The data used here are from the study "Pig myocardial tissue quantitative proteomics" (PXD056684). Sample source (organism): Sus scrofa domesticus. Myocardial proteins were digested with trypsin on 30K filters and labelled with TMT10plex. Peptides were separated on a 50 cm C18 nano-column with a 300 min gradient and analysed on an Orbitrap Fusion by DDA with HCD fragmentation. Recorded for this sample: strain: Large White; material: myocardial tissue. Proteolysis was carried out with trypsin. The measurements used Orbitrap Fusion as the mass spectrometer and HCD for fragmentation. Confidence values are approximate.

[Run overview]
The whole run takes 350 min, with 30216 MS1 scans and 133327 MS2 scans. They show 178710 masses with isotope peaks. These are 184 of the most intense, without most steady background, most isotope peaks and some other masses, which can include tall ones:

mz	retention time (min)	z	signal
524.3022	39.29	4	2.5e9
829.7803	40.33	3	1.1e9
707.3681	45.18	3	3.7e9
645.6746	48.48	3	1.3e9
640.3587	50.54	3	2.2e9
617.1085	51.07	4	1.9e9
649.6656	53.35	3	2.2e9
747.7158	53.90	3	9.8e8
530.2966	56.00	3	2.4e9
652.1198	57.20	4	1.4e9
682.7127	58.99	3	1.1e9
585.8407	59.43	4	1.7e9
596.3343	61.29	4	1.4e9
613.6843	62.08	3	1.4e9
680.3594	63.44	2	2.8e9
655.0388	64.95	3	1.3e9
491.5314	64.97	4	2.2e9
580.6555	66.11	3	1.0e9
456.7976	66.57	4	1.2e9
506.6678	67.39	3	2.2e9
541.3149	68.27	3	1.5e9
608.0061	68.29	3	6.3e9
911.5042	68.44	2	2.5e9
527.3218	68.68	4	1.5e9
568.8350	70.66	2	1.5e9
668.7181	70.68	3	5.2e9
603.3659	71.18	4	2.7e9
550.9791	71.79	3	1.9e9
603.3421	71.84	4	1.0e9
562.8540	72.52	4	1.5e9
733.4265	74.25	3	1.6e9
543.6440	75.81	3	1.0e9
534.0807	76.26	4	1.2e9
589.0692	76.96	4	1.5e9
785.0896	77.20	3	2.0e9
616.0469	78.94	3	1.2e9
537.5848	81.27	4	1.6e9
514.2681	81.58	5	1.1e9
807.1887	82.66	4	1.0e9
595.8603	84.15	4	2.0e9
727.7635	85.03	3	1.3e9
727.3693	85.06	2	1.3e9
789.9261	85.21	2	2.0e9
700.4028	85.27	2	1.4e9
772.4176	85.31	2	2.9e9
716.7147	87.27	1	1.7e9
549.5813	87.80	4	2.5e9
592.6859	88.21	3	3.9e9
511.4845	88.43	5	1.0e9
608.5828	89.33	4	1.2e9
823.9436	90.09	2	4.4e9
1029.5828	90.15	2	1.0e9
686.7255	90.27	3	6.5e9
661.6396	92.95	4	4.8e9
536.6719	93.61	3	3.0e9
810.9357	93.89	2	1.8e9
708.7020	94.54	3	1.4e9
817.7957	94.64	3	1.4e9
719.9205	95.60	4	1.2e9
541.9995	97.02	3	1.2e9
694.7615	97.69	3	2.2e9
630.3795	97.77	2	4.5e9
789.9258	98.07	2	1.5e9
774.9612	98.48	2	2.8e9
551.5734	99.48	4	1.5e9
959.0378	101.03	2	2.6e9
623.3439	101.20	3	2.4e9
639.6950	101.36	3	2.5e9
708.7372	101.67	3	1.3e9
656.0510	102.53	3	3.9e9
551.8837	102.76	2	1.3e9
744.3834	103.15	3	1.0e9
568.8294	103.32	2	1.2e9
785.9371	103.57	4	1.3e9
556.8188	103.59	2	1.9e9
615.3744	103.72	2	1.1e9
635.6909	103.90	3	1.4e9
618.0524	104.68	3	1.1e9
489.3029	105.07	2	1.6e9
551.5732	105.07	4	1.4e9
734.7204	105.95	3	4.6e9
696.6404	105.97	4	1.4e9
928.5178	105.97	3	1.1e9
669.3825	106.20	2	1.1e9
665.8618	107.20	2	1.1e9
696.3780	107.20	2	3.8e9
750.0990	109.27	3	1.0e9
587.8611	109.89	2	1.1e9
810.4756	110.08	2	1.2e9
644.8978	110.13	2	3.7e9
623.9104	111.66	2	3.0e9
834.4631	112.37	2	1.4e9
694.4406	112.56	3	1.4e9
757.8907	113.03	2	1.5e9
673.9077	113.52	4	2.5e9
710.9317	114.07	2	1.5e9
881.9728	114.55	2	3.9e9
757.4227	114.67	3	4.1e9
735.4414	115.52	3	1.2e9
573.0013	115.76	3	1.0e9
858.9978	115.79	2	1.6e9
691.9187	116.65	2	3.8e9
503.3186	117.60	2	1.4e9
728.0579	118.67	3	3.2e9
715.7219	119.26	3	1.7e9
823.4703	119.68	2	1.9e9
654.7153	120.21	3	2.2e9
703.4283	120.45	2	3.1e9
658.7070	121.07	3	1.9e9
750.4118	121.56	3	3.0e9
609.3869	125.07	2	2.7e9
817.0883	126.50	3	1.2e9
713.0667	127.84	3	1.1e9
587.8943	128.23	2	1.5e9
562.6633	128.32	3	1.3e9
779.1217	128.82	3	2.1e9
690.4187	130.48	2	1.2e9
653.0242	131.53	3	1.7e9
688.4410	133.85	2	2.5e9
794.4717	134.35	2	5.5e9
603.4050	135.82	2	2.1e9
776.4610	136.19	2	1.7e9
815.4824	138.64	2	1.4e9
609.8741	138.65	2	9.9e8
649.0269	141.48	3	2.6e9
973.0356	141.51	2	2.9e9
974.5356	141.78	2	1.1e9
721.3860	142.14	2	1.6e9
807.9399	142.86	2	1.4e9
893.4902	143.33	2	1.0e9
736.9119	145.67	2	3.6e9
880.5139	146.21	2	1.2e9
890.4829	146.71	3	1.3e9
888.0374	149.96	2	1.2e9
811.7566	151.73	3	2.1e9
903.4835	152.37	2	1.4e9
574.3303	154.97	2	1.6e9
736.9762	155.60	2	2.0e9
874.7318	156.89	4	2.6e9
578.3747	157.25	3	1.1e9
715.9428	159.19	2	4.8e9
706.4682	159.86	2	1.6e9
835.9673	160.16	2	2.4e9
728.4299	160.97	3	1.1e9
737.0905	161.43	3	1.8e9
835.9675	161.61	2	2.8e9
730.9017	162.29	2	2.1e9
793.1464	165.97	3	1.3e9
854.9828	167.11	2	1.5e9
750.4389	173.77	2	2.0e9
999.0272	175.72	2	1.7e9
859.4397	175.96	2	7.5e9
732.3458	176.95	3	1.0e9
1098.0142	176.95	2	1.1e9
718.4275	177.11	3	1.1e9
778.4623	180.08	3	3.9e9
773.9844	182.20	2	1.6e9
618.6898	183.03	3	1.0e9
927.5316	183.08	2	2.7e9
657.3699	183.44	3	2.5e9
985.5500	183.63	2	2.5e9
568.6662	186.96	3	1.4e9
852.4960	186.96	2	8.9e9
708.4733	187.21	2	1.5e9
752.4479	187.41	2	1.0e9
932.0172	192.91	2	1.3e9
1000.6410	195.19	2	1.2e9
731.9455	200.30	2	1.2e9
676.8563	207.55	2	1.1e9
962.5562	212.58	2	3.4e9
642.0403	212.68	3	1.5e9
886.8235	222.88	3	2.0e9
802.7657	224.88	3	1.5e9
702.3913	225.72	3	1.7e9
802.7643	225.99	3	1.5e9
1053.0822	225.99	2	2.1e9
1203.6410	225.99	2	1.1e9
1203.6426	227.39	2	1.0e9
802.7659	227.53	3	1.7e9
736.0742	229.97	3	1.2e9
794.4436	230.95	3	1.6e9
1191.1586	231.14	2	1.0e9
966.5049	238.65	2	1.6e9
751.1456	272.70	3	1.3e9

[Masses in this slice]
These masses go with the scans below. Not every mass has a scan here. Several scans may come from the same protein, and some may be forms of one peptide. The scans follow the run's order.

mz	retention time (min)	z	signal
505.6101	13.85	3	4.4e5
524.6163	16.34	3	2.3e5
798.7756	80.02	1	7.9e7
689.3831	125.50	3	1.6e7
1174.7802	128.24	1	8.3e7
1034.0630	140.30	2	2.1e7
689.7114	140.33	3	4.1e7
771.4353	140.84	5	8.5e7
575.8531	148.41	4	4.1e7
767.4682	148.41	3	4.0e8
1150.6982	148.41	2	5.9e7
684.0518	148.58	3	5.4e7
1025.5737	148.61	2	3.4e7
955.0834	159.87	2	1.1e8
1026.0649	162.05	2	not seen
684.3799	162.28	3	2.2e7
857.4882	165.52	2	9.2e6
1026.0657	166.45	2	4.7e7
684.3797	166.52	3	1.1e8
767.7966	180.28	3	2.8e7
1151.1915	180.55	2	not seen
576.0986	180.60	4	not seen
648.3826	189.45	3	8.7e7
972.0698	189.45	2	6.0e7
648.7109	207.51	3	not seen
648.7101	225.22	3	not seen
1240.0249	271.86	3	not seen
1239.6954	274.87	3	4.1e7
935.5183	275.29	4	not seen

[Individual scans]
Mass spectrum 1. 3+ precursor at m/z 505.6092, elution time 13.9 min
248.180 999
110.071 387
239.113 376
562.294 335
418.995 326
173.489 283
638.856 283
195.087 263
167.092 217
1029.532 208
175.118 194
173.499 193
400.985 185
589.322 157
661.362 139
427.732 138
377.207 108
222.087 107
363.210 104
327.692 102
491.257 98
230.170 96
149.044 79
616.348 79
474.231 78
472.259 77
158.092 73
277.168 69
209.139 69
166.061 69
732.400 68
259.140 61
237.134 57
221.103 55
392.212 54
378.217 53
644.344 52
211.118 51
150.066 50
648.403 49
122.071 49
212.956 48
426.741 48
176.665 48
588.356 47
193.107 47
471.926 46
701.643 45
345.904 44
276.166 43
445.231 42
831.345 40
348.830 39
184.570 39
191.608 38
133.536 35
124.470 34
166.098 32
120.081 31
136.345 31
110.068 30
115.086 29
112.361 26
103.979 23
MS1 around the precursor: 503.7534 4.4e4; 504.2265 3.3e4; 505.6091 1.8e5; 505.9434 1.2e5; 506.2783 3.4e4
Peaks accounted for: 110.071 imm. H, 158.092 y(1)-NH3, 175.118 y(1), 230.170 cleaved tag, 259.140 y(2)-NH3, 276.166 y(2), 327.692 b(4)^2+, 392.212 b(5)^2+, 427.732 b(6)^2+, 474.231 y(4)-NH3, 491.257 y(4), 562.294 y(5), 661.362 y(6), 732.400 y(7), 1029.532 y(10)-H2O
Ranked matches:
#1 [TMT6plex]-THVSEAVAQSTR, 99%
Protein: a variant or close relative of Triosephosphate isomerase (TPI1, Q29371)

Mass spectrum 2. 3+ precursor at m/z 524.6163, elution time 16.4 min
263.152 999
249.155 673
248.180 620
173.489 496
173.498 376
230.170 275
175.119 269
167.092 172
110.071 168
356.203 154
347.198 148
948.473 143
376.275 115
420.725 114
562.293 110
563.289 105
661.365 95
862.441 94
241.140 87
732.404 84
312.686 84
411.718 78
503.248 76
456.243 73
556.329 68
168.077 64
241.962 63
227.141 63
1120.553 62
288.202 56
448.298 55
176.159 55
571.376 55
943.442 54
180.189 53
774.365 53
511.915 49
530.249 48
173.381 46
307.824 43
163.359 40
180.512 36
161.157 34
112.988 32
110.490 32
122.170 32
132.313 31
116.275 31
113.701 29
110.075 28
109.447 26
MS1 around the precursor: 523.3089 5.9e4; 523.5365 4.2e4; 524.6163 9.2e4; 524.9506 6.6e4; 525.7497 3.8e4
Relative to scan 1, the neutral mass is about 57.02 Da heavier. The peaks in common include scan 1's y(1), y(5), y(6) and y(7). Moved by the same mass, divided by the ion's charge: scan 1's b(4)^2+ to 356.203, b(5)^2+ to 420.725, b(6)^2+ to 456.243.
Peaks accounted for: 110.071 imm. H, 175.119 y(1), 230.170 cleaved tag, 263.152 b(2)^2+, 312.686 b(3)^2+, 347.198 b(4)-H2O^2+, 356.203 b(4)^2+, 411.718 b(5)-H2O^2+, 420.725 b(5)^2+, 456.243 b(6)^2+, 562.293 y(5), 661.365 y(6), 732.404 y(7), 948.473 y(9)
Ranked matches:
#1 [TMT6plex]-TH[Carbamidomethyl]VSEAVAQSTR, 75%
Protein: a variant or close relative of Triosephosphate isomerase (TPI1, Q29371), if the peptide is right

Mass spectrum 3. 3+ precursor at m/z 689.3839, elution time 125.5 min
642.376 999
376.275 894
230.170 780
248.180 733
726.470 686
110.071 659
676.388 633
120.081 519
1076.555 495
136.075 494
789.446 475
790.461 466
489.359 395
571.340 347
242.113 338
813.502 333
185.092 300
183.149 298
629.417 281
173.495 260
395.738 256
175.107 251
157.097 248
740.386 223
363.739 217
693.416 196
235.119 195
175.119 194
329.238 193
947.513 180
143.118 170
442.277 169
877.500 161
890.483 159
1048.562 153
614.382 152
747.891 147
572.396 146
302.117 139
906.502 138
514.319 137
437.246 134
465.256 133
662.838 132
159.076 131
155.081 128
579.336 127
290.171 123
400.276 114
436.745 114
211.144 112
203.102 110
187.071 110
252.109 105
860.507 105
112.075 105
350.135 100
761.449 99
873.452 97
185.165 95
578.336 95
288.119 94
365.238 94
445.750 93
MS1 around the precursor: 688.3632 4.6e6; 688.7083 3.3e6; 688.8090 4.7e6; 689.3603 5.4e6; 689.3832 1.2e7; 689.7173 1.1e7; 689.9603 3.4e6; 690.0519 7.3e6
Peaks accounted for: 120.081 imm. F, 155.081 PG internal, 157.097 SP-CO internal, 159.076 TG internal, 185.092 SP internal, 187.071 GE internal, 230.170 cleaved tag, 242.113 SPG internal, 288.119 TGE internal, 302.117 PGM[Oxidation] internal, 329.238 b(1), 363.739 y(5)-CH4SO^2+, 376.275 y(1), 395.738 y(5)^2+, 400.276 b(2), 489.359 y(2), 514.319 b(3), 571.340 b(4), 572.396 y(3)-CH4SO, 614.382 a(5), 629.417 y(4)-CH4SO, 642.376 b(5), 676.388 y(4)-NH3, 693.416 y(4), 726.470 y(5)-CH4SO, 761.449 a(6), 789.446 b(6), 790.461 y(5), 813.502 y(6)-CH4SO, 877.500 y(6), 947.513 b(8), 1048.562 a(9), 1076.555 b(9)
Ranked matches:
#1 [TMT6plex]-VANGAFTGEISPGM[Oxidation]IK[TMT6plex], 99%
Protein: a variant or close relative of Triosephosphate isomerase (TPI1, Q29371)

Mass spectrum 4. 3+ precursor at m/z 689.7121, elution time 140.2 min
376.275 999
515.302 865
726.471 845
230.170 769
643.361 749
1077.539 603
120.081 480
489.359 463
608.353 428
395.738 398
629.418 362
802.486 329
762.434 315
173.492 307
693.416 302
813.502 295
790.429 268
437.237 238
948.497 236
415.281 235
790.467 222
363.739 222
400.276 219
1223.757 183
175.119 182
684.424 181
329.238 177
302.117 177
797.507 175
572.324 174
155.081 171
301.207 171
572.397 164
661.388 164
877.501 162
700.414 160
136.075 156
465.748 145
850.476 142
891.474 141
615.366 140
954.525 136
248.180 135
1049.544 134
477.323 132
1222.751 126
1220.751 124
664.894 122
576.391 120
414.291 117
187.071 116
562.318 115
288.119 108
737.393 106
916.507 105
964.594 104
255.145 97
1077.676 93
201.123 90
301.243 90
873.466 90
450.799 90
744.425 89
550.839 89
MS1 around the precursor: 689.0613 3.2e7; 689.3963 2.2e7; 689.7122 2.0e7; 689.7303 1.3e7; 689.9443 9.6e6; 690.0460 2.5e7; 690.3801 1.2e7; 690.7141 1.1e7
Relative to scan 3, the neutral mass is about 0.98 Da heavier. Recurring here: that scan's b(1), b(2), y(1), y(2), y(4), y(5), y(5)^2+ and y(6). Shifted by that mass: scan 3's b(3) to 515.302, b(4) to 572.324, b(5) to 643.361, b(6) to 790.429, b(8) to 948.497.
Peaks accounted for: 120.081 imm. F, 155.081 PG internal, 187.071 AN[Deamidated] internal, 201.123 IS internal, 230.170 cleaved tag, 288.119 TGE internal, 301.243 a(1), 302.117 PGM[Oxidation] internal, 329.238 b(1), 363.739 y(5)-CH4SO^2+, 376.275 y(1), 395.738 y(5)^2+, 400.276 b(2), 489.359 y(2), 515.302 b(3), 572.324 b(4), 572.397 y(3)-CH4SO, 615.366 a(5), 629.418 y(4)-CH4SO, 643.361 b(5), 693.416 y(4), 726.471 y(5)-CH4SO, 762.434 a(6), 790.429 b(6), 790.467 y(5), 813.502 y(6)-CH4SO, 873.466 b(7)-H2O, 877.501 y(6), 891.474 b(7), 948.497 b(8), 1049.544 a(9), 1077.539 b(9)
Ranked matches:
#1 [TMT6plex]-VAN[Deamidated]GAFTGEISPGM[Oxidation]IK[TMT6plex], 85%
#2 [TMT6plex]-VAN[Deamidated]GAFTGEISP[Oxidation]GMIK[TMT6plex], 15%
The peaks do not settle the modification site.
Protein: a variant or close relative of Triosephosphate isomerase (TPI1, Q29371)

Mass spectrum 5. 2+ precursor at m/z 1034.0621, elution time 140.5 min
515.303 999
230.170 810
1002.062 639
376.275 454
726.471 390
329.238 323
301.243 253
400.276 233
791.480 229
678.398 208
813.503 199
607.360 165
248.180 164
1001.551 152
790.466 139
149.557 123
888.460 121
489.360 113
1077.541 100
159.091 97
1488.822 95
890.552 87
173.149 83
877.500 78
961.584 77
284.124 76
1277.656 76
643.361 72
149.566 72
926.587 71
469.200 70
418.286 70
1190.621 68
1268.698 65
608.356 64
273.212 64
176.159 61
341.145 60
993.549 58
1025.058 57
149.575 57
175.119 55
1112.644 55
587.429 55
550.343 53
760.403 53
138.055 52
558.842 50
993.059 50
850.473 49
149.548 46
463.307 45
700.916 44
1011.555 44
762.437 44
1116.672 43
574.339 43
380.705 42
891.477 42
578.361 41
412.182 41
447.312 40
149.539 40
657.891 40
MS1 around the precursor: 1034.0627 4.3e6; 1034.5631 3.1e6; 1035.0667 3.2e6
The same neutral mass as scan 4, at another charge and at about the same time. A modification may sit on another residue here, which would move the fragments between the two sites. Recurring here: that scan's b(3), b(5), b(7), b(9), y(1), y(2), y(5) and y(6).
Peaks accounted for: 230.170 cleaved tag, 301.243 a(1), 329.238 b(1), 376.275 y(1), 400.276 b(2), 489.360 y(2), 515.303 b(3), 643.361 b(5), 790.466 y(5), 877.500 y(6), 891.477 b(7), 1025.058 precursor-H2O^2+, 1077.541 b(9), 1190.621 b(10), 1277.656 b(11)
Ranked matches:
#1 [TMT6plex]-VAN[Deamidated]GAFTGEISP[Oxidation]GMIK[TMT6plex], 75%
#2 [TMT6plex]-VAN[Deamidated]GAFTGEISPGM[Oxidation]IK[TMT6plex], 25%
The peaks do not settle the modification site.
Protein: a variant or close relative of Triosephosphate isomerase (TPI1, Q29371)

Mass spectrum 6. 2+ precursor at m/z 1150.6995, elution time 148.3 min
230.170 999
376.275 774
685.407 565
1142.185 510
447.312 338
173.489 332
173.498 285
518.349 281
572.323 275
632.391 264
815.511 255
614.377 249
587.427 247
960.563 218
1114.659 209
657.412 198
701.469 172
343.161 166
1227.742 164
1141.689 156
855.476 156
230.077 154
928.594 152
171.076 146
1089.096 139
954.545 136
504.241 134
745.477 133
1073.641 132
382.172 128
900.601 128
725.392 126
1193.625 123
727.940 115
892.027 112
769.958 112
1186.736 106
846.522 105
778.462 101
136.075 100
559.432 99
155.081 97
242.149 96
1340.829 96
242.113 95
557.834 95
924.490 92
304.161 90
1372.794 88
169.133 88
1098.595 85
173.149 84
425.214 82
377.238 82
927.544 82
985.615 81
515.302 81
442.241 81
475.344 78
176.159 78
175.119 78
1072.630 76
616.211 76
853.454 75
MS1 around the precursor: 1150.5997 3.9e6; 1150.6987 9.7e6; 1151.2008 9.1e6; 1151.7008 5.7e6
Peaks accounted for: 230.170 cleaved tag, 376.275 y(1), 447.312 y(2), 518.349 y(3), 559.432 a(1), 587.427 b(1), 614.377 b(7)^2+, 632.391 y(4), 701.469 b(2), 727.940 b(9)^2+, 745.477 y(5), 778.462 b(10)^2+, 815.511 b(3), 846.522 y(6), 892.027 b(12)^2+, 900.601 a(4), 927.544 b(13)^2+, 928.594 b(4), 954.545 b(14)-NH3^2+, 960.563 y(7), 985.615 b(5), 1073.641 y(8), 1114.659 b(6), 1141.689 precursor-H2O^2+, 1142.185 precursor-NH3^2+, 1186.736 y(9), 1227.742 b(7), 1340.829 b(8), 1372.794 y(11)
Ranked matches:
#1 [TMT6plex]-K[TMT6plex]NNLGELINTLNAAK[TMT6plex], 99%
Protein: Triosephosphate isomerase (TPI1, Q29371)

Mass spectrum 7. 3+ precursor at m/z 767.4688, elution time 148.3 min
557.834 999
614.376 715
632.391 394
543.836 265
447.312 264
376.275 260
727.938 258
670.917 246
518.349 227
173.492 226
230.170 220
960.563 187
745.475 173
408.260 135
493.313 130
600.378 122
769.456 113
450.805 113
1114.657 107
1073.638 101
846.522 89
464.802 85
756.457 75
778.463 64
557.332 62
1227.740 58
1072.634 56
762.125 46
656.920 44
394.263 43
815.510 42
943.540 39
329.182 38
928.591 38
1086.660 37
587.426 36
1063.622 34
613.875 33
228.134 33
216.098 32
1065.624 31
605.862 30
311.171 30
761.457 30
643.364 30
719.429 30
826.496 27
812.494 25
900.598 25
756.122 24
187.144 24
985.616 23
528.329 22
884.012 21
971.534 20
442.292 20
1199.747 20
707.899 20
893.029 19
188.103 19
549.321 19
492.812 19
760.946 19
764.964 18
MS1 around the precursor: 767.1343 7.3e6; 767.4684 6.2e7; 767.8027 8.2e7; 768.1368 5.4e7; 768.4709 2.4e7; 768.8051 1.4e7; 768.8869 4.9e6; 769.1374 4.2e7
Same neutral mass as scan 6, at another charge and at about the same time. Recurring here: that scan's b(10)^2+, y(1), y(2), y(3), y(4), y(5), y(6) and y(7).
Peaks accounted for: 188.103 NT-CO internal, 216.098 NT internal, 228.134 NL internal, 230.170 cleaved tag, 311.171 INT-H2O internal, 329.182 INT internal, 376.275 y(1), 408.260 b(3)^2+, 447.312 y(2), 464.802 b(4)^2+, 493.313 b(5)^2+, 518.349 y(3), 549.321 b(6)-NH3^2+, 557.834 b(6)^2+, 587.426 b(1), 605.862 b(7)-NH3^2+, 614.376 b(7)^2+, 632.391 y(4), 670.917 b(8)^2+, 719.429 b(9)-NH3^2+, 727.938 b(9)^2+, 745.475 y(5), 761.457 precursor-H2O^3+, 769.456 b(10)-H2O^2+, 778.463 b(10)^2+, 815.510 b(3), 826.496 b(11)-NH3^2+, 846.522 y(6), 900.598 a(4), 928.591 b(4), 943.540 y(7)-NH3, 960.563 y(7), 985.616 b(5), 1086.660 a(6), 1114.657 b(6), 1199.747 a(7), 1227.740 b(7)
Ranked matches:
#1 [TMT6plex]-K[TMT6plex]NNLGELINTLNAAK[TMT6plex], 99%
Protein: Triosephosphate isomerase (TPI1, Q29371)

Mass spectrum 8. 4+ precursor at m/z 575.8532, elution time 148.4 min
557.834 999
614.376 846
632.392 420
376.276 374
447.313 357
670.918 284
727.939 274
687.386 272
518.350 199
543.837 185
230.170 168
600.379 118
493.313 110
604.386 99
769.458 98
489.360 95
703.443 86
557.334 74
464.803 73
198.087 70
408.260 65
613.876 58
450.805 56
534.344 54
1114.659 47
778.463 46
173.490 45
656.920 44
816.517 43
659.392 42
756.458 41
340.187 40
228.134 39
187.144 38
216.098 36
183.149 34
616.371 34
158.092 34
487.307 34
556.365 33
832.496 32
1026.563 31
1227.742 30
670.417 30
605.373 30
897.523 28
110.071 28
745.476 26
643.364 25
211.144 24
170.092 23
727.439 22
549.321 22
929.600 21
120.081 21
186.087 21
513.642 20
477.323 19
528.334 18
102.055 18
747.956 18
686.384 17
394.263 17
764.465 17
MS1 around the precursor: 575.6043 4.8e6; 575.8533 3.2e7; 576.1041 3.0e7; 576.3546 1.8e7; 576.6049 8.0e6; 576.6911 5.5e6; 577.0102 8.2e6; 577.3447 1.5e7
The same neutral mass as scan 6, at another charge and at about the same time. Shared peaks include that scan's b(7)^2+, b(9)^2+, b(10)^2+, y(1), y(2), y(3), y(4) and y(5).
Peaks accounted for: 102.055 imm. E, 158.092 NA-CO internal, 186.087 NA internal, 198.087 NT-H2O internal, 216.098 NT internal, 228.134 NL internal, 230.170 cleaved tag, 376.276 y(1), 408.260 b(3)^2+, 447.313 y(2), 464.803 b(4)^2+, 493.313 b(5)^2+, 518.350 y(3), 549.321 b(6)-NH3^2+, 557.834 b(6)^2+, 605.373 b(7)-H2O^2+, 614.376 b(7)^2+, 632.392 y(4), 670.918 b(8)^2+, 727.939 b(9)^2+, 745.476 y(5), 769.458 b(10)-H2O^2+, 778.463 b(10)^2+, 1114.659 b(6), 1227.742 b(7)
Ranked matches:
#1 [TMT6plex]-K[TMT6plex]NNLGELINTLNAAK[TMT6plex], 99%
Protein: Triosephosphate isomerase (TPI1, Q29371)

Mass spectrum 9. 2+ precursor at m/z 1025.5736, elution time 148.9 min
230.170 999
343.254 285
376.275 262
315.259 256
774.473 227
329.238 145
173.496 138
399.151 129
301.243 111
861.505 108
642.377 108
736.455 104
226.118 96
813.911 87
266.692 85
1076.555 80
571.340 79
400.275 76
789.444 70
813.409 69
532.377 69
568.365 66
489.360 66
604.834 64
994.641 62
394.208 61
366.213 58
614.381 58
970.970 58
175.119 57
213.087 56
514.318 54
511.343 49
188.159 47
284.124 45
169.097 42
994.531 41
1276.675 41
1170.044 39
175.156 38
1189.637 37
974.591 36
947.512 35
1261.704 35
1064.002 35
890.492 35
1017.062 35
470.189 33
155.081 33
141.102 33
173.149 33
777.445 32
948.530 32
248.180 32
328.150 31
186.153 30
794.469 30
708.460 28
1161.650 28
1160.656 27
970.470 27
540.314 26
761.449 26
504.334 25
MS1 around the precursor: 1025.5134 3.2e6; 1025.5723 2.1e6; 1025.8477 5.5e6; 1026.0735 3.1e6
Against scan 3, the neutral mass is about 16.00 Da lighter. Recurring here: that scan's b(3), b(4), b(5), b(6), b(8), b(9), y(1) and y(2). Moved by the same mass: scan 3's y(5) to 774.473, y(6) to 861.505.
Peaks accounted for: 230.170 cleaved tag, 301.243 a(1), 329.238 b(1), 376.275 y(1), 400.275 b(2), 489.360 y(2), 514.318 b(3), 571.340 b(4), 614.381 a(5), 642.377 b(5), 761.449 a(6), 774.473 y(5), 789.444 b(6), 861.505 y(6), 890.492 b(7), 947.512 b(8), 974.591 y(7), 1017.062 precursor-NH3^2+, 1076.555 b(9), 1160.656 y(9), 1161.650 a(10), 1189.637 b(10), 1261.704 y(10), 1276.675 b(11)
Ranked matches:
#1 [TMT6plex]-VANGAFTGEISPGMIK[TMT6plex], 99%
Protein: a variant or close relative of Triosephosphate isomerase (TPI1, Q29371)
Likely also present: [TMT6plex]-IPAGPAPDADAAGDSGASDEWVFDRK[TMT6plex] (3+), giving 511.343 b(3), 532.377 y(2), 568.365 b(4), 736.455 b(6), 794.469 y(4), 948.530 b(8)

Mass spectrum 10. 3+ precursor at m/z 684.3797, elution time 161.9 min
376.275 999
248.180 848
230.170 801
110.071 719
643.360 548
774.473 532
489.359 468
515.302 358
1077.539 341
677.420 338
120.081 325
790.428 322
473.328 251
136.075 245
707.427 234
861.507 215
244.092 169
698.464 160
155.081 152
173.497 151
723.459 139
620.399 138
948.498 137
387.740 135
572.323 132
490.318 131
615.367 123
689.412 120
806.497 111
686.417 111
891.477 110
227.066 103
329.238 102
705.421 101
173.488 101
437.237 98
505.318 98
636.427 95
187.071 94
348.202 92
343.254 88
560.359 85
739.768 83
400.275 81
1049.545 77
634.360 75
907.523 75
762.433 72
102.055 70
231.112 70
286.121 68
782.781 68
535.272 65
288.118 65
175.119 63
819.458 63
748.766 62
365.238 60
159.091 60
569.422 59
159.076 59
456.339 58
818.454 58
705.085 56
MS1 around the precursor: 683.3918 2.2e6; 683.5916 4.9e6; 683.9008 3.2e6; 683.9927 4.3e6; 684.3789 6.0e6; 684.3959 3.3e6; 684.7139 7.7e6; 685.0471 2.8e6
Against scan 9, this peptide measures about 0.98 Da heavier. Recurring here: scan 9's b(1), b(2), y(1), y(2), y(5) and y(6). Moved by the same mass: that scan's b(3) to 515.302, b(4) to 572.323, b(5) to 643.360, b(6) to 790.428, b(7) to 891.477.
Peaks accounted for: 102.055 imm. E, 120.081 imm. F, 155.081 PG internal, 159.076 TG internal, 187.071 AN[Deamidated] internal, 230.170 cleaved tag, 244.092 AN[Deamidated]G internal, 286.121 PGM internal, 288.118 TGE internal, 329.238 b(1), 376.275 y(1), 387.740 y(5)^2+, 400.275 b(2), 489.359 y(2), 515.302 b(3), 572.323 b(4), 615.367 a(5), 620.399 y(3), 643.360 b(5), 677.420 y(4), 762.433 a(6), 774.473 y(5), 790.428 b(6), 861.507 y(6), 891.477 b(7), 948.498 b(8), 1049.545 a(9), 1077.539 b(9)
Ranked matches:
#1 [TMT6plex]-VAN[Deamidated]GAFTGEISPGMIK[TMT6plex], 99%
Protein: a variant or close relative of Triosephosphate isomerase (TPI1, Q29371)

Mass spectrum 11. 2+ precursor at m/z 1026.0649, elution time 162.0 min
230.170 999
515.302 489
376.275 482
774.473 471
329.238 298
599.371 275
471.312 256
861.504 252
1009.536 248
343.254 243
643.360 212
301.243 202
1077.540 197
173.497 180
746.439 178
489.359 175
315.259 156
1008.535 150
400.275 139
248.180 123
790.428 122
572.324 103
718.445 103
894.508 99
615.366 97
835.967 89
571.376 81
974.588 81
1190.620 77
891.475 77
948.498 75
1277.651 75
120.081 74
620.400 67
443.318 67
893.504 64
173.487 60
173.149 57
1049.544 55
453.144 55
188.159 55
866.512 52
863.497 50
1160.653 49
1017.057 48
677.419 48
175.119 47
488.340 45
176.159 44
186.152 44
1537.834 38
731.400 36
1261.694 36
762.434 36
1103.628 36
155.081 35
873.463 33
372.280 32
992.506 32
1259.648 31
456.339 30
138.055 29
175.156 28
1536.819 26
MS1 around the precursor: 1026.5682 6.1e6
The same neutral mass as scan 10, in a different charge state and at about the same time. Recurring here: scan 10's b(8), b(9), y(1), y(2), y(3), y(4), y(5) and y(6).
Peaks accounted for: 120.081 imm. F, 155.081 PG internal, 230.170 cleaved tag, 301.243 a(1), 329.238 b(1), 372.280 a(2), 376.275 y(1), 400.275 b(2), 489.359 y(2), 515.302 b(3), 572.324 b(4), 615.366 a(5), 620.400 y(3), 643.360 b(5), 677.419 y(4), 731.400 y(12)-H2O^2+, 762.434 a(6), 774.473 y(5), 790.428 b(6), 861.504 y(6), 873.463 b(7)-H2O, 891.475 b(7), 948.498 b(8), 974.588 y(7), 1017.057 precursor-H2O^2+, 1049.544 a(9), 1077.540 b(9), 1103.628 y(8), 1160.653 y(9), 1190.620 b(10), 1259.648 b(11)-H2O, 1261.694 y(10), 1277.651 b(11), 1536.819 y(13), 1537.834 y(13) isotope
Ranked matches:
#1 [TMT6plex]-VAN[Deamidated]GAFTGEISPGMIK[TMT6plex], 99%
Protein: a variant or close relative of Triosephosphate isomerase (TPI1, Q29371)

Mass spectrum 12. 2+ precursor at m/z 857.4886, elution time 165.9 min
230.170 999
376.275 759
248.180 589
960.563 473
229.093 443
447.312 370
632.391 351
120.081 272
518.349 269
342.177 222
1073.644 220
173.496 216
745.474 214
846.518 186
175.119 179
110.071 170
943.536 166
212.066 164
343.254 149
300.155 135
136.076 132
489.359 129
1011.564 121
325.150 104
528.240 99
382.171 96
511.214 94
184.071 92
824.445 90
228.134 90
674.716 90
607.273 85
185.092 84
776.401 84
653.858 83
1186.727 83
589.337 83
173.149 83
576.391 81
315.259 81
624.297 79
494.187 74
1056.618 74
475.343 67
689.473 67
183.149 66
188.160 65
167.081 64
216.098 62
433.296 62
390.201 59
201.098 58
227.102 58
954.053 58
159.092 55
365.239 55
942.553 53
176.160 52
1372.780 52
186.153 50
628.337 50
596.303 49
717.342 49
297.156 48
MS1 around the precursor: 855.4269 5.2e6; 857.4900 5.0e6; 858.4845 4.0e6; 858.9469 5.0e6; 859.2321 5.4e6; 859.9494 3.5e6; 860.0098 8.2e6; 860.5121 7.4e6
Relative to scan 8, this peptide measures about 586.42 Da lighter. Recurring here: that scan's y(1), y(2), y(3), y(4) and y(5). Shifted by that mass: scan 8's b(6) to 528.240 (b(5) here).
Peaks accounted for: 201.098 a(2), 212.066 b(2)-NH3, 216.098 NT internal, 228.134 NL internal, 229.093 b(2), 230.170 cleaved tag, 300.155 LGE internal, 325.150 b(3)-NH3, 342.177 b(3), 376.275 y(1), 382.171 b(4)-NH3, 447.312 y(2), 511.214 b(5)-NH3, 518.349 y(3), 528.240 b(5), 624.297 b(6)-NH3, 632.391 y(4), 745.474 y(5), 846.518 y(6), 942.553 y(7)-H2O, 943.536 y(7)-NH3, 960.563 y(7), 1056.618 y(8)-NH3, 1073.644 y(8), 1186.727 y(9), 1372.780 y(11)
Ranked matches:
#1 NNLGELINTLNAAK[TMT6plex], 99%
Protein: Triosephosphate isomerase (TPI1, Q29371)

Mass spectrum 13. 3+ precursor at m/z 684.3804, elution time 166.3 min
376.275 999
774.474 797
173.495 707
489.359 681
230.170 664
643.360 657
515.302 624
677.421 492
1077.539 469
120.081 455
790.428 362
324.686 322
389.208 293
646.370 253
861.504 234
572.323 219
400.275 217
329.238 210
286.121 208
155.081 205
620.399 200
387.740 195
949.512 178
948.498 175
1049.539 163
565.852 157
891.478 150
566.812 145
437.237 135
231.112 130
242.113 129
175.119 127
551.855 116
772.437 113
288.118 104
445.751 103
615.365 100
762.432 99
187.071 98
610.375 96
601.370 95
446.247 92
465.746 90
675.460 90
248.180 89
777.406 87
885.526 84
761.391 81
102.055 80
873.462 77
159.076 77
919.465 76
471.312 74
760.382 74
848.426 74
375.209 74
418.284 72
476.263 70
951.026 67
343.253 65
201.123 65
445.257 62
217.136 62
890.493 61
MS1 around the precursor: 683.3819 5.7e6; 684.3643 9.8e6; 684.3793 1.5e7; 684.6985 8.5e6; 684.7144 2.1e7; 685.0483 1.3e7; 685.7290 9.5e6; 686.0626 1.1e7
The same precursor as scan 10, but 4 min later. Shared peaks include that scan's b(9), y(1), y(2), y(3), y(4), y(5), y(5)^2+ and y(6).
Peaks accounted for: 102.055 imm. E, 120.081 imm. F, 155.081 PG internal, 159.076 TG internal, 187.071 AN[Deamidated] internal, 201.123 IS internal, 230.170 cleaved tag, 242.113 SPG internal, 286.121 PGM internal, 288.118 TGE internal, 329.238 b(1), 376.275 y(1), 387.740 y(5)^2+, 400.275 b(2), 489.359 y(2), 515.302 b(3), 572.323 b(4), 615.365 a(5), 620.399 y(3), 643.360 b(5), 677.421 y(4), 762.432 a(6), 774.474 y(5), 790.428 b(6), 861.504 y(6), 873.462 b(7)-H2O, 891.478 b(7), 948.498 b(8), 1049.539 a(9), 1077.539 b(9)
Ranked matches:
#1 [TMT6plex]-VAN[Deamidated]GAFTGEISPGMIK[TMT6plex], 99%
Protein: a variant or close relative of Triosephosphate isomerase (TPI1, Q29371)

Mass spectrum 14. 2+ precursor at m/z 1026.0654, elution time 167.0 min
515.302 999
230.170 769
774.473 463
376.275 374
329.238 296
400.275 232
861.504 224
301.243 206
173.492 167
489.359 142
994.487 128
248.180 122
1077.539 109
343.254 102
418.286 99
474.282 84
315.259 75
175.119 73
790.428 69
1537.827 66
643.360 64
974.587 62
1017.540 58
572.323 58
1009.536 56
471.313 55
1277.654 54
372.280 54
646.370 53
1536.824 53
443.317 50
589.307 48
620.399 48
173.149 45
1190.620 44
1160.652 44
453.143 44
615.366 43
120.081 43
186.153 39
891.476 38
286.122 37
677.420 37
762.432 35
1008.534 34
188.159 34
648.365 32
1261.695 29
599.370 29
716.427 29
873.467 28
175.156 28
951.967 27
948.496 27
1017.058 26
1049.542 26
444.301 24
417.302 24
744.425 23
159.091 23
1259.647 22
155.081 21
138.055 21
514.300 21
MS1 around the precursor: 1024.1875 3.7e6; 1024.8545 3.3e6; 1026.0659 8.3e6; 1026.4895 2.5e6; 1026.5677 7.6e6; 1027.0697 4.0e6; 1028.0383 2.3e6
Same precursor as scan 11, but 5 min later. Shared peaks include that scan's y(3), y(4), y(5), y(6), y(7), y(9), y(10) and y(13).
Peaks accounted for: 120.081 imm. F, 155.081 PG internal, 230.170 cleaved tag, 286.122 PGM internal, 301.243 a(1), 329.238 b(1), 372.280 a(2), 376.275 y(1), 400.275 b(2), 489.359 y(2), 515.302 b(3), 572.323 b(4), 615.366 a(5), 620.399 y(3), 643.360 b(5), 677.420 y(4), 762.432 a(6), 774.473 y(5), 790.428 b(6), 861.504 y(6), 873.467 b(7)-H2O, 891.476 b(7), 948.496 b(8), 974.587 y(7), 1017.058 precursor-H2O^2+, 1049.542 a(9), 1077.539 b(9), 1160.652 y(9), 1190.620 b(10), 1259.647 b(11)-H2O, 1261.695 y(10), 1277.654 b(11), 1536.824 y(13), 1537.827 y(13) isotope
Ranked matches:
#1 [TMT6plex]-VAN[Deamidated]GAFTGEISPGMIK[TMT6plex], 99%
Protein: a variant or close relative of Triosephosphate isomerase (TPI1, Q29371)

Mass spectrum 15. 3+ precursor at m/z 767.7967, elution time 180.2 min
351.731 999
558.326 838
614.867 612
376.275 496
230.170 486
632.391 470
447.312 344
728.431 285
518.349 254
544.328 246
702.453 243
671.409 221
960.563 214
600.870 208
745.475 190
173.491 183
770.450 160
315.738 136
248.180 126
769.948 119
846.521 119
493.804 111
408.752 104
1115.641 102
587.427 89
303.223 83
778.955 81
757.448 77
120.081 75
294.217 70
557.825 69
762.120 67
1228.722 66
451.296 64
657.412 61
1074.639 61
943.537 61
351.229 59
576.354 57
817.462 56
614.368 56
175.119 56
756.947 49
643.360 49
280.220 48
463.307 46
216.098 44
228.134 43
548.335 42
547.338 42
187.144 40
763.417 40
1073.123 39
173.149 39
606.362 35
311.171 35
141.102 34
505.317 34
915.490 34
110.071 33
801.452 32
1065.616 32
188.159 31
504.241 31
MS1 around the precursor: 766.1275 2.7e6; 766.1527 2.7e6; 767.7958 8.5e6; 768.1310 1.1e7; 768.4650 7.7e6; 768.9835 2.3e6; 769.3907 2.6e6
Against scan 7, this peptide measures about 0.98 Da heavier. The peaks in common include scan 7's b(1), y(1), y(2), y(3), y(4), y(5), y(6) and y(7). Moved by the same mass, divided by the ion's charge: that scan's b(3)^2+ to 408.752, b(5)^2+ to 493.804, b(6) to 1115.641, b(6)^2+ to 558.326, b(7) to 1228.722.
Peaks accounted for: 216.098 NT internal, 228.134 NL internal, 230.170 cleaved tag, 294.217 b(1)^2+, 351.731 b(2)^2+, 376.275 y(1), 408.752 b(3)^2+, 447.312 y(2), 493.804 b(5)^2+, 518.349 y(3), 558.326 b(6)^2+, 587.427 b(1), 614.867 b(7)^2+, 632.391 y(4), 671.409 b(8)^2+, 702.453 b(2), 728.431 b(9)^2+, 745.475 y(5), 762.120 precursor-NH3^3+, 769.948 b(10)-H2O^2+, 770.450 b(10)-H2O^2+ isotope, 778.955 b(10)^2+, 846.521 y(6), 943.537 y(7)-NH3, 960.563 y(7), 1115.641 b(6), 1228.722 b(7)
Ranked matches:
#1 [TMT6plex]-K[TMT6plex]N[Deamidated]NLGELINTLNAAK[TMT6plex], 99%
Protein: Triosephosphate isomerase (TPI1, Q29371)

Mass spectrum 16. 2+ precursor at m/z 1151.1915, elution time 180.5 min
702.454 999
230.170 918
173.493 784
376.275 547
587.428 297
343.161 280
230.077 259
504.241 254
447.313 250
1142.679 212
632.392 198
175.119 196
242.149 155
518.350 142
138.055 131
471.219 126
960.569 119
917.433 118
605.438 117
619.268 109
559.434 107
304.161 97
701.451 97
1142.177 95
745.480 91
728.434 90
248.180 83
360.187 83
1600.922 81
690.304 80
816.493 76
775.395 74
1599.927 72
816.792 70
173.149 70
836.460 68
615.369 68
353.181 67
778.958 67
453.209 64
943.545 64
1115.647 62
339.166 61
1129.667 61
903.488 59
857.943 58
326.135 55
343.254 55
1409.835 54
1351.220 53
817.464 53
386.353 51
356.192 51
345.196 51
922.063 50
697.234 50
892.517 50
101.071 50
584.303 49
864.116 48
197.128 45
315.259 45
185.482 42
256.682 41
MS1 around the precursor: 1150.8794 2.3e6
Same neutral mass as scan 15, at another charge and at about the same time. Shared peaks include that scan's b(9)^2+, b(10)^2+, y(1), y(2), y(3), y(4), y(5) and y(7).
Peaks accounted for: 230.170 cleaved tag, 343.161 N[Deamidated]NL internal, 376.275 y(1), 447.313 y(2), 518.350 y(3), 559.434 a(1), 587.428 b(1), 615.369 y(4)-NH3, 632.392 y(4), 702.454 b(2), 728.434 b(9)^2+, 745.480 y(5), 778.958 b(10)^2+, 816.493 b(3), 892.517 b(12)^2+, 943.545 y(7)-NH3, 960.569 y(7), 1115.647 b(6), 1142.177 precursor-H2O^2+, 1142.679 precursor-NH3^2+, 1599.927 y(13), 1600.922 y(13) isotope
Ranked matches:
#1 [TMT6plex]-K[TMT6plex]N[Deamidated]NLGELINTLNAAK[TMT6plex], 98%
Protein: Triosephosphate isomerase (TPI1, Q29371)

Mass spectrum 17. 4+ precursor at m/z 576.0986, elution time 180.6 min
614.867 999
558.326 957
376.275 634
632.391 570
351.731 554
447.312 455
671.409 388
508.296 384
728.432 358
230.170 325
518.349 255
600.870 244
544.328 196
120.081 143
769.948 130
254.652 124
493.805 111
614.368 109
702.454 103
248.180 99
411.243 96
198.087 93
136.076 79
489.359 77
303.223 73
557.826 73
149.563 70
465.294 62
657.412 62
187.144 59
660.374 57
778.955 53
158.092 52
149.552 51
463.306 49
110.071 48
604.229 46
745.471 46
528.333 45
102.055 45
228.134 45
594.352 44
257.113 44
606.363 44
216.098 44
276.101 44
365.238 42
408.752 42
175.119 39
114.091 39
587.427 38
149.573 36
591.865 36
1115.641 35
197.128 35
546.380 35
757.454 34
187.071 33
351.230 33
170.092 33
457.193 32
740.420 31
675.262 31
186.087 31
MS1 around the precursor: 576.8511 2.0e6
Same neutral mass as scan 15, in a different charge state and at about the same time. Shared peaks include that scan's b(8)^2+, b(9)^2+, b(10)^2+, y(1), y(2), y(3), y(4) and y(5).
Peaks accounted for: 102.055 imm. E, 158.092 NA-CO internal, 186.087 NA internal, 187.071 GE internal, 198.087 NT-H2O internal, 216.098 NT internal, 228.134 NL internal, 230.170 cleaved tag, 351.731 b(2)^2+, 376.275 y(1), 408.752 b(3)^2+, 447.312 y(2), 465.294 b(4)^2+, 493.805 b(5)^2+, 518.349 y(3), 558.326 b(6)^2+, 587.427 b(1), 614.867 b(7)^2+, 632.391 y(4), 671.409 b(8)^2+, 702.454 b(2), 728.432 b(9)^2+, 745.471 y(5), 769.948 b(10)-H2O^2+, 778.955 b(10)^2+, 1115.641 b(6)
Ranked matches:
#1 [TMT6plex]-K[TMT6plex]N[Deamidated]NLGELINTLNAAK[TMT6plex], 99%
Protein: Triosephosphate isomerase (TPI1, Q29371)

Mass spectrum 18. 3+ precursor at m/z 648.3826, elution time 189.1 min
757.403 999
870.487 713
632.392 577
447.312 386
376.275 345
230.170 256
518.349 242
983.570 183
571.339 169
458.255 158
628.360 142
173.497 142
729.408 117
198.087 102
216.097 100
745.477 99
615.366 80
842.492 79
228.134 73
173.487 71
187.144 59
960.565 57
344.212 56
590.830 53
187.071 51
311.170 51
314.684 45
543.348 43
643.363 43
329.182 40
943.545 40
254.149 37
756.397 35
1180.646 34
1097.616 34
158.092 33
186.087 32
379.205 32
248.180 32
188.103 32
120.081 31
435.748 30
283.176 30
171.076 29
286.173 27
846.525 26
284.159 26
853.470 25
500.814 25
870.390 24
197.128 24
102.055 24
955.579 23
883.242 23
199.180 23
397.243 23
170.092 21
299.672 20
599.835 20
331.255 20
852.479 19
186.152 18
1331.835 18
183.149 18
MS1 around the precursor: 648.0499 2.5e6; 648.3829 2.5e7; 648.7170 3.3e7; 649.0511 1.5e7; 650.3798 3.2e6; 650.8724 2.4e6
Compared with scan 12, this peptide measures about 229.16 Da heavier. Shared peaks include that scan's y(1), y(2), y(3), y(4), y(5), y(6) and y(7). Moved by the same mass: that scan's b(2) to 458.255, b(3) to 571.339, b(5) to 757.403.
Peaks accounted for: 102.055 imm. E, 158.092 NA-CO internal, 186.087 NA internal, 187.071 GE internal, 188.103 NT-CO internal, 198.087 NT-H2O internal, 216.097 NT internal, 228.134 NL internal, 230.170 cleaved tag, 311.170 INT-H2O internal, 329.182 INT internal, 344.212 b(1), 376.275 y(1), 447.312 y(2), 458.255 b(2), 518.349 y(3), 543.348 a(3), 571.339 b(3), 615.366 y(4)-NH3, 628.360 b(4), 632.392 y(4), 729.408 a(5), 745.477 y(5), 757.403 b(5), 842.492 a(6), 846.525 y(6), 852.479 b(6)-H2O, 870.487 b(6), 943.545 y(7)-NH3, 955.579 a(7), 960.565 y(7), 983.570 b(7), 1097.616 b(8), 1180.646 b(9)-H2O
Ranked matches:
#1 [TMT6plex]-NNLGELINTLNAAK[TMT6plex], 99%
Protein: Triosephosphate isomerase (TPI1, Q29371)

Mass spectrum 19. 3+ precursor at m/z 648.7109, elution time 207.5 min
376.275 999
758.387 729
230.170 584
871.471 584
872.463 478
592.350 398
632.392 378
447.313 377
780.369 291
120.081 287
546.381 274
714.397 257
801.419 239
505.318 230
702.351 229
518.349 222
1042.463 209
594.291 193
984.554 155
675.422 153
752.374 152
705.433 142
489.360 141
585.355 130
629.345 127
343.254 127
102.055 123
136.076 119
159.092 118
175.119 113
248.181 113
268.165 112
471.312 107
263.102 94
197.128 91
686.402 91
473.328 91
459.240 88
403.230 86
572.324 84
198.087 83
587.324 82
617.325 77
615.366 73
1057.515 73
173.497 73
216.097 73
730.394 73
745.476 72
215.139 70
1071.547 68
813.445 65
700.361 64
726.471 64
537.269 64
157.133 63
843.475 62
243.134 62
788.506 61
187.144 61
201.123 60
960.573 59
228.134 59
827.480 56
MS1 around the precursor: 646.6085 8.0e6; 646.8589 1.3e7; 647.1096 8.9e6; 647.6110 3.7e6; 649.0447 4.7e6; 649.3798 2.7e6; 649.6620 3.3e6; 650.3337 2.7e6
Against scan 18, the neutral mass is about 0.98 Da heavier. The peaks in common include scan 18's y(1), y(2), y(3), y(4), y(5) and y(7). Shifted by that mass: that scan's b(2) to 459.240, b(3) to 572.324, b(4) to 629.345, b(5) to 758.387, b(6) to 871.471.
Peaks accounted for: 102.055 imm. E, 230.170 cleaved tag, 376.275 y(1), 447.313 y(2), 459.240 b(2), 518.349 y(3), 572.324 b(3), 585.355 y(9)-NH3^2+, 615.366 y(4)-NH3, 629.345 b(4), 632.392 y(4), 730.394 a(5), 745.476 y(5), 758.387 b(5), 843.475 a(6), 871.471 b(6), 960.573 y(7), 984.554 b(7)
Ranked matches:
#1 [TMT6plex]-N[Deamidated]NLGELINTLNAAK[TMT6plex], 55%
#2 [TMT6plex]-NN[Deamidated]LGELINTLNAAK[TMT6plex], 40%
The peaks do not settle the modification site.
Protein: Triosephosphate isomerase (TPI1, Q29371)

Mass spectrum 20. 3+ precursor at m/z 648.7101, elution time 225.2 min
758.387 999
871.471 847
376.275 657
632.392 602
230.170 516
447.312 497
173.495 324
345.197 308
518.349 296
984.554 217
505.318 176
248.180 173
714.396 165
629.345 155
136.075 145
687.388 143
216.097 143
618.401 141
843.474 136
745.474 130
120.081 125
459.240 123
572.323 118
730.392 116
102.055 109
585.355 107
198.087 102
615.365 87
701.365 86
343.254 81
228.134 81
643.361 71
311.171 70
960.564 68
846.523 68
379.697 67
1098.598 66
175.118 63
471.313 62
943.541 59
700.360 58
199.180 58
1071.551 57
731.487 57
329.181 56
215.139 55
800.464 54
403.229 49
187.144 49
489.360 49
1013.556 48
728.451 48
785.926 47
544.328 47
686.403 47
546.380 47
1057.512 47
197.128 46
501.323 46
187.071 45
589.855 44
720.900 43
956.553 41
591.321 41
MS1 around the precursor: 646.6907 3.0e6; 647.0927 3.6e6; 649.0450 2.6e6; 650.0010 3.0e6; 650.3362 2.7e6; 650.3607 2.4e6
Compared with scan 18, this peptide measures about 0.98 Da heavier. Shared peaks include scan 18's y(1), y(2), y(3), y(4), y(5), y(6) and y(7). Shifted by that mass: that scan's b(1) to 345.197, b(2) to 459.240, b(3) to 572.323, b(4) to 629.345, b(5) to 758.387.
Peaks accounted for: 102.055 imm. E, 187.071 GE internal, 187.144 TL-CO internal, 197.128 TL-H2O internal, 198.087 NT-H2O internal, 215.139 TL internal, 216.097 NT internal, 228.134 NL internal, 230.170 cleaved tag, 311.171 INT-H2O internal, 329.181 INT internal, 345.197 b(1), 376.275 y(1), 447.312 y(2), 459.240 b(2), 501.323 y(3)-NH3, 518.349 y(3), 544.328 a(3), 572.323 b(3), 585.355 y(9)-NH3^2+, 615.365 y(4)-NH3, 629.345 b(4), 632.392 y(4), 728.451 y(5)-NH3, 730.392 a(5), 745.474 y(5), 758.387 b(5), 800.464 y(13)^2+, 843.474 a(6), 846.523 y(6), 871.471 b(6), 943.541 y(7)-NH3, 960.564 y(7), 984.554 b(7), 1098.598 b(8)
Ranked matches:
#1 [TMT6plex]-N[Deamidated]NLGELINTLNAAK[TMT6plex], 95%
Protein: Triosephosphate isomerase (TPI1, Q29371)

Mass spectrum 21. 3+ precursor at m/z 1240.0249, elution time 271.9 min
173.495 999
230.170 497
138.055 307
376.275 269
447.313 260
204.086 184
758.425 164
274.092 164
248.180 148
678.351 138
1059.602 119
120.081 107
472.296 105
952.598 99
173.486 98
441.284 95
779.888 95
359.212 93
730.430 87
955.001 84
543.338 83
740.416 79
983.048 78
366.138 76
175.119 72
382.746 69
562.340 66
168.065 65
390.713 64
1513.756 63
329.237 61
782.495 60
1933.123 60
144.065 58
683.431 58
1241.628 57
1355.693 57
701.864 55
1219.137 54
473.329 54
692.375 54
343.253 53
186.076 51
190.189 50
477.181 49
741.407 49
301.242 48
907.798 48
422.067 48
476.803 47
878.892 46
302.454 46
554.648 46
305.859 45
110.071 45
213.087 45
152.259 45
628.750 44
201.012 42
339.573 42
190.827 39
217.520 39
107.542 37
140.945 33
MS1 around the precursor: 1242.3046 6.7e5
Peaks accounted for: 120.081 imm. F, 230.170 cleaved tag, 359.212 b(1), 376.275 y(1), 447.313 y(2), 472.296 b(2), 543.338 b(3), 562.340 y(3), 730.430 a(5), 740.416 b(5)-H2O, 758.425 b(5), 1059.602 y(16)^2+, 1241.628 b(10), 1933.123 y(13)
Ranked matches:
#1 [TMT6plex]-ELASQPDVDGFLVGGASLK[TMT6plex]PEFVDIIN[Deamidated]AK[TMT6plex], 90%
Protein: a variant or close relative of Triosephosphate isomerase (TPI1, Q29371)

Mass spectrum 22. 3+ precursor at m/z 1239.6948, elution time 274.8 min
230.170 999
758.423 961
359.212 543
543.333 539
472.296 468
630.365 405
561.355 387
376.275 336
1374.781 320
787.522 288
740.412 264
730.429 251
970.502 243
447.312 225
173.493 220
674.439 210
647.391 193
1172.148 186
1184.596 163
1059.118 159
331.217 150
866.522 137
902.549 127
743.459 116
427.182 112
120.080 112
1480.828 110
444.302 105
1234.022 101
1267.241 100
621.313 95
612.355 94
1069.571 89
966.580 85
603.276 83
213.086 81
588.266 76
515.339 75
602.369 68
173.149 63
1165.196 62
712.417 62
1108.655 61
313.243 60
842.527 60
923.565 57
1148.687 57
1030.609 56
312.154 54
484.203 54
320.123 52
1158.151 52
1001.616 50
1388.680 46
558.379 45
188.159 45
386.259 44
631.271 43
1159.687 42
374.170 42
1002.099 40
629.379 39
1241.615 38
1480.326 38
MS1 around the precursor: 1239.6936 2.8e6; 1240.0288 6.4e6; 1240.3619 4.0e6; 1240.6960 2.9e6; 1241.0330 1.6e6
Against scan 21, the neutral mass is about 0.99 Da lighter. Recurring here: scan 21's b(1), b(2), b(3), b(5), b(10), y(1) and y(2). Moved by the same mass, divided by the ion's charge: that scan's y(3) to 561.355, y(16)^2+ to 1059.118.
Peaks accounted for: 120.080 imm. F, 213.086 PD internal, 230.170 cleaved tag, 312.154 PDV internal, 320.123 DGF internal, 331.217 a(1), 359.212 b(1), 374.170 PEF internal, 376.275 y(1), 427.182 PDVD internal, 444.302 a(2), 447.312 y(2), 472.296 b(2), 484.203 PDVDG internal, 515.339 a(3), 543.333 b(3), 558.379 SLK[TMT6plex] internal, 561.355 y(3), 588.266 PEFVD internal, 602.369 a(4), 612.355 b(4)-H2O, 630.365 b(4), 631.271 PDVDGF internal, 674.439 y(4), 730.429 a(5), 740.412 b(5)-H2O, 758.423 b(5), 787.522 y(5), 866.522 y(11)^2+, 902.549 y(6), 966.580 y(13)^2+, 970.502 b(7), 1001.616 y(7), 1002.099 y(14)^2+, 1030.609 y(15)^2+, 1059.118 y(16)^2+, 1069.571 b(8), 1108.655 y(17)^2+, 1148.687 y(8), 1165.196 y(18)^2+, 1172.148 b(19)^2+, 1184.596 b(9), 1234.022 precursor-NH3^3+, 1241.615 b(10), 1267.241 y(20)^2+, 1374.781 y(10), 1388.680 b(11), 1480.326 y(24)^2+, 1480.828 y(24)^2+ isotope
Ranked matches:
#1 [TMT6plex]-ELASQPDVDGFLVGGASLK[TMT6plex]PEFVDIINAK[TMT6plex], 99%
Protein: a variant or close relative of Triosephosphate isomerase (TPI1, Q29371)

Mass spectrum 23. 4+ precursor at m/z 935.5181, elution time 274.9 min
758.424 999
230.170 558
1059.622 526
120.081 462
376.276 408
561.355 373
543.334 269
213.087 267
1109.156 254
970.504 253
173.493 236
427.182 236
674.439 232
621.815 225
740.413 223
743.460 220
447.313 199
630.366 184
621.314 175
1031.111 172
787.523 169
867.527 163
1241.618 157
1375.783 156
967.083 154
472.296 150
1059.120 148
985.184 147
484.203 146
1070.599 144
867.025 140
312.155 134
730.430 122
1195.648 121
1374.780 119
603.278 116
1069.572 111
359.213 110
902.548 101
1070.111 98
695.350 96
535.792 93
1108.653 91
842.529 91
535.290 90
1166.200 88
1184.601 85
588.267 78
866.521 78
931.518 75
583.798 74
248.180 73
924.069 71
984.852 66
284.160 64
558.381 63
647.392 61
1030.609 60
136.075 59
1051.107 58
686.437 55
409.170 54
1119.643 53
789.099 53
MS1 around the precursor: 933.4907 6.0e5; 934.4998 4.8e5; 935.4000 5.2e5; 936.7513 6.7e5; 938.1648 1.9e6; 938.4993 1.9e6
Peaks accounted for: none
Ranked matches: none found

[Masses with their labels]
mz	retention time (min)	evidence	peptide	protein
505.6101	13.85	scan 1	[TMT6plex]-THVSEAVAQSTR	a variant or close relative of TPI1
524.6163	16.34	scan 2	[TMT6plex]-TH[Carbamidomethyl]VSEAVAQSTR (uncertain)	a variant or close relative of TPI1, if the peptide is right
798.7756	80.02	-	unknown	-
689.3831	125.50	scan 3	[TMT6plex]-VANGAFTGEISPGM[Oxidation]IK[TMT6plex]	a variant or close relative of TPI1
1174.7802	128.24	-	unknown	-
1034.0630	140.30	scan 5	[TMT6plex]-VAN[Deamidated]GAFTGEISP[Oxidation]GMIK[TMT6plex] (site uncertain)	a variant or close relative of TPI1
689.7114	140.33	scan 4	[TMT6plex]-VAN[Deamidated]GAFTGEISPGM[Oxidation]IK[TMT6plex] (site uncertain)	a variant or close relative of TPI1
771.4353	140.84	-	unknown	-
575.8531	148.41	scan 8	[TMT6plex]-K[TMT6plex]NNLGELINTLNAAK[TMT6plex]	TPI1
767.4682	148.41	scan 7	[TMT6plex]-K[TMT6plex]NNLGELINTLNAAK[TMT6plex]	TPI1
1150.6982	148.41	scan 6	[TMT6plex]-K[TMT6plex]NNLGELINTLNAAK[TMT6plex]	TPI1
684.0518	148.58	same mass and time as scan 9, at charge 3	[TMT6plex]-VANGAFTGEISPGMIK[TMT6plex]	a variant or close relative of TPI1
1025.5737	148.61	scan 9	[TMT6plex]-VANGAFTGEISPGMIK[TMT6plex]	a variant or close relative of TPI1
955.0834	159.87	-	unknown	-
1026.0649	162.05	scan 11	[TMT6plex]-VAN[Deamidated]GAFTGEISPGMIK[TMT6plex]	a variant or close relative of TPI1
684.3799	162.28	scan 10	[TMT6plex]-VAN[Deamidated]GAFTGEISPGMIK[TMT6plex]	a variant or close relative of TPI1
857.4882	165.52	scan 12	NNLGELINTLNAAK[TMT6plex]	TPI1
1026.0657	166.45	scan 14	[TMT6plex]-VAN[Deamidated]GAFTGEISPGMIK[TMT6plex]	a variant or close relative of TPI1
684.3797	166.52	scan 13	[TMT6plex]-VAN[Deamidated]GAFTGEISPGMIK[TMT6plex]	a variant or close relative of TPI1
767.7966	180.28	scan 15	[TMT6plex]-K[TMT6plex]N[Deamidated]NLGELINTLNAAK[TMT6plex]	TPI1
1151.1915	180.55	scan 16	[TMT6plex]-K[TMT6plex]N[Deamidated]NLGELINTLNAAK[TMT6plex]	TPI1
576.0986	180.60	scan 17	[TMT6plex]-K[TMT6plex]N[Deamidated]NLGELINTLNAAK[TMT6plex]	TPI1
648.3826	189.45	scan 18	[TMT6plex]-NNLGELINTLNAAK[TMT6plex]	TPI1
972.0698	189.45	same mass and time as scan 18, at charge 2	[TMT6plex]-NNLGELINTLNAAK[TMT6plex]	TPI1
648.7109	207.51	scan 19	[TMT6plex]-N[Deamidated]NLGELINTLNAAK[TMT6plex] (site uncertain)	TPI1
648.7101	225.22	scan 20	[TMT6plex]-N[Deamidated]NLGELINTLNAAK[TMT6plex]	TPI1
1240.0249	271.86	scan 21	[TMT6plex]-ELASQPDVDGFLVGGASLK[TMT6plex]PEFVDIIN[Deamidated]AK[TMT6plex]	a variant or close relative of TPI1
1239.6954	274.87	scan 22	[TMT6plex]-ELASQPDVDGFLVGGASLK[TMT6plex]PEFVDIINAK[TMT6plex]	a variant or close relative of TPI1
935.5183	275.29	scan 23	unknown	-

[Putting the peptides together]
- Scans 1, 3, 4, 5, 6, 7, 8, 9, 10, 11, 12, 13, 14, 15, 16, 17, 18, 19, 20, 21 and 22: 5 peptides of Triosephosphate isomerase (TPI1, Q29371) or of its close relatives. Scan 2 may belong here too.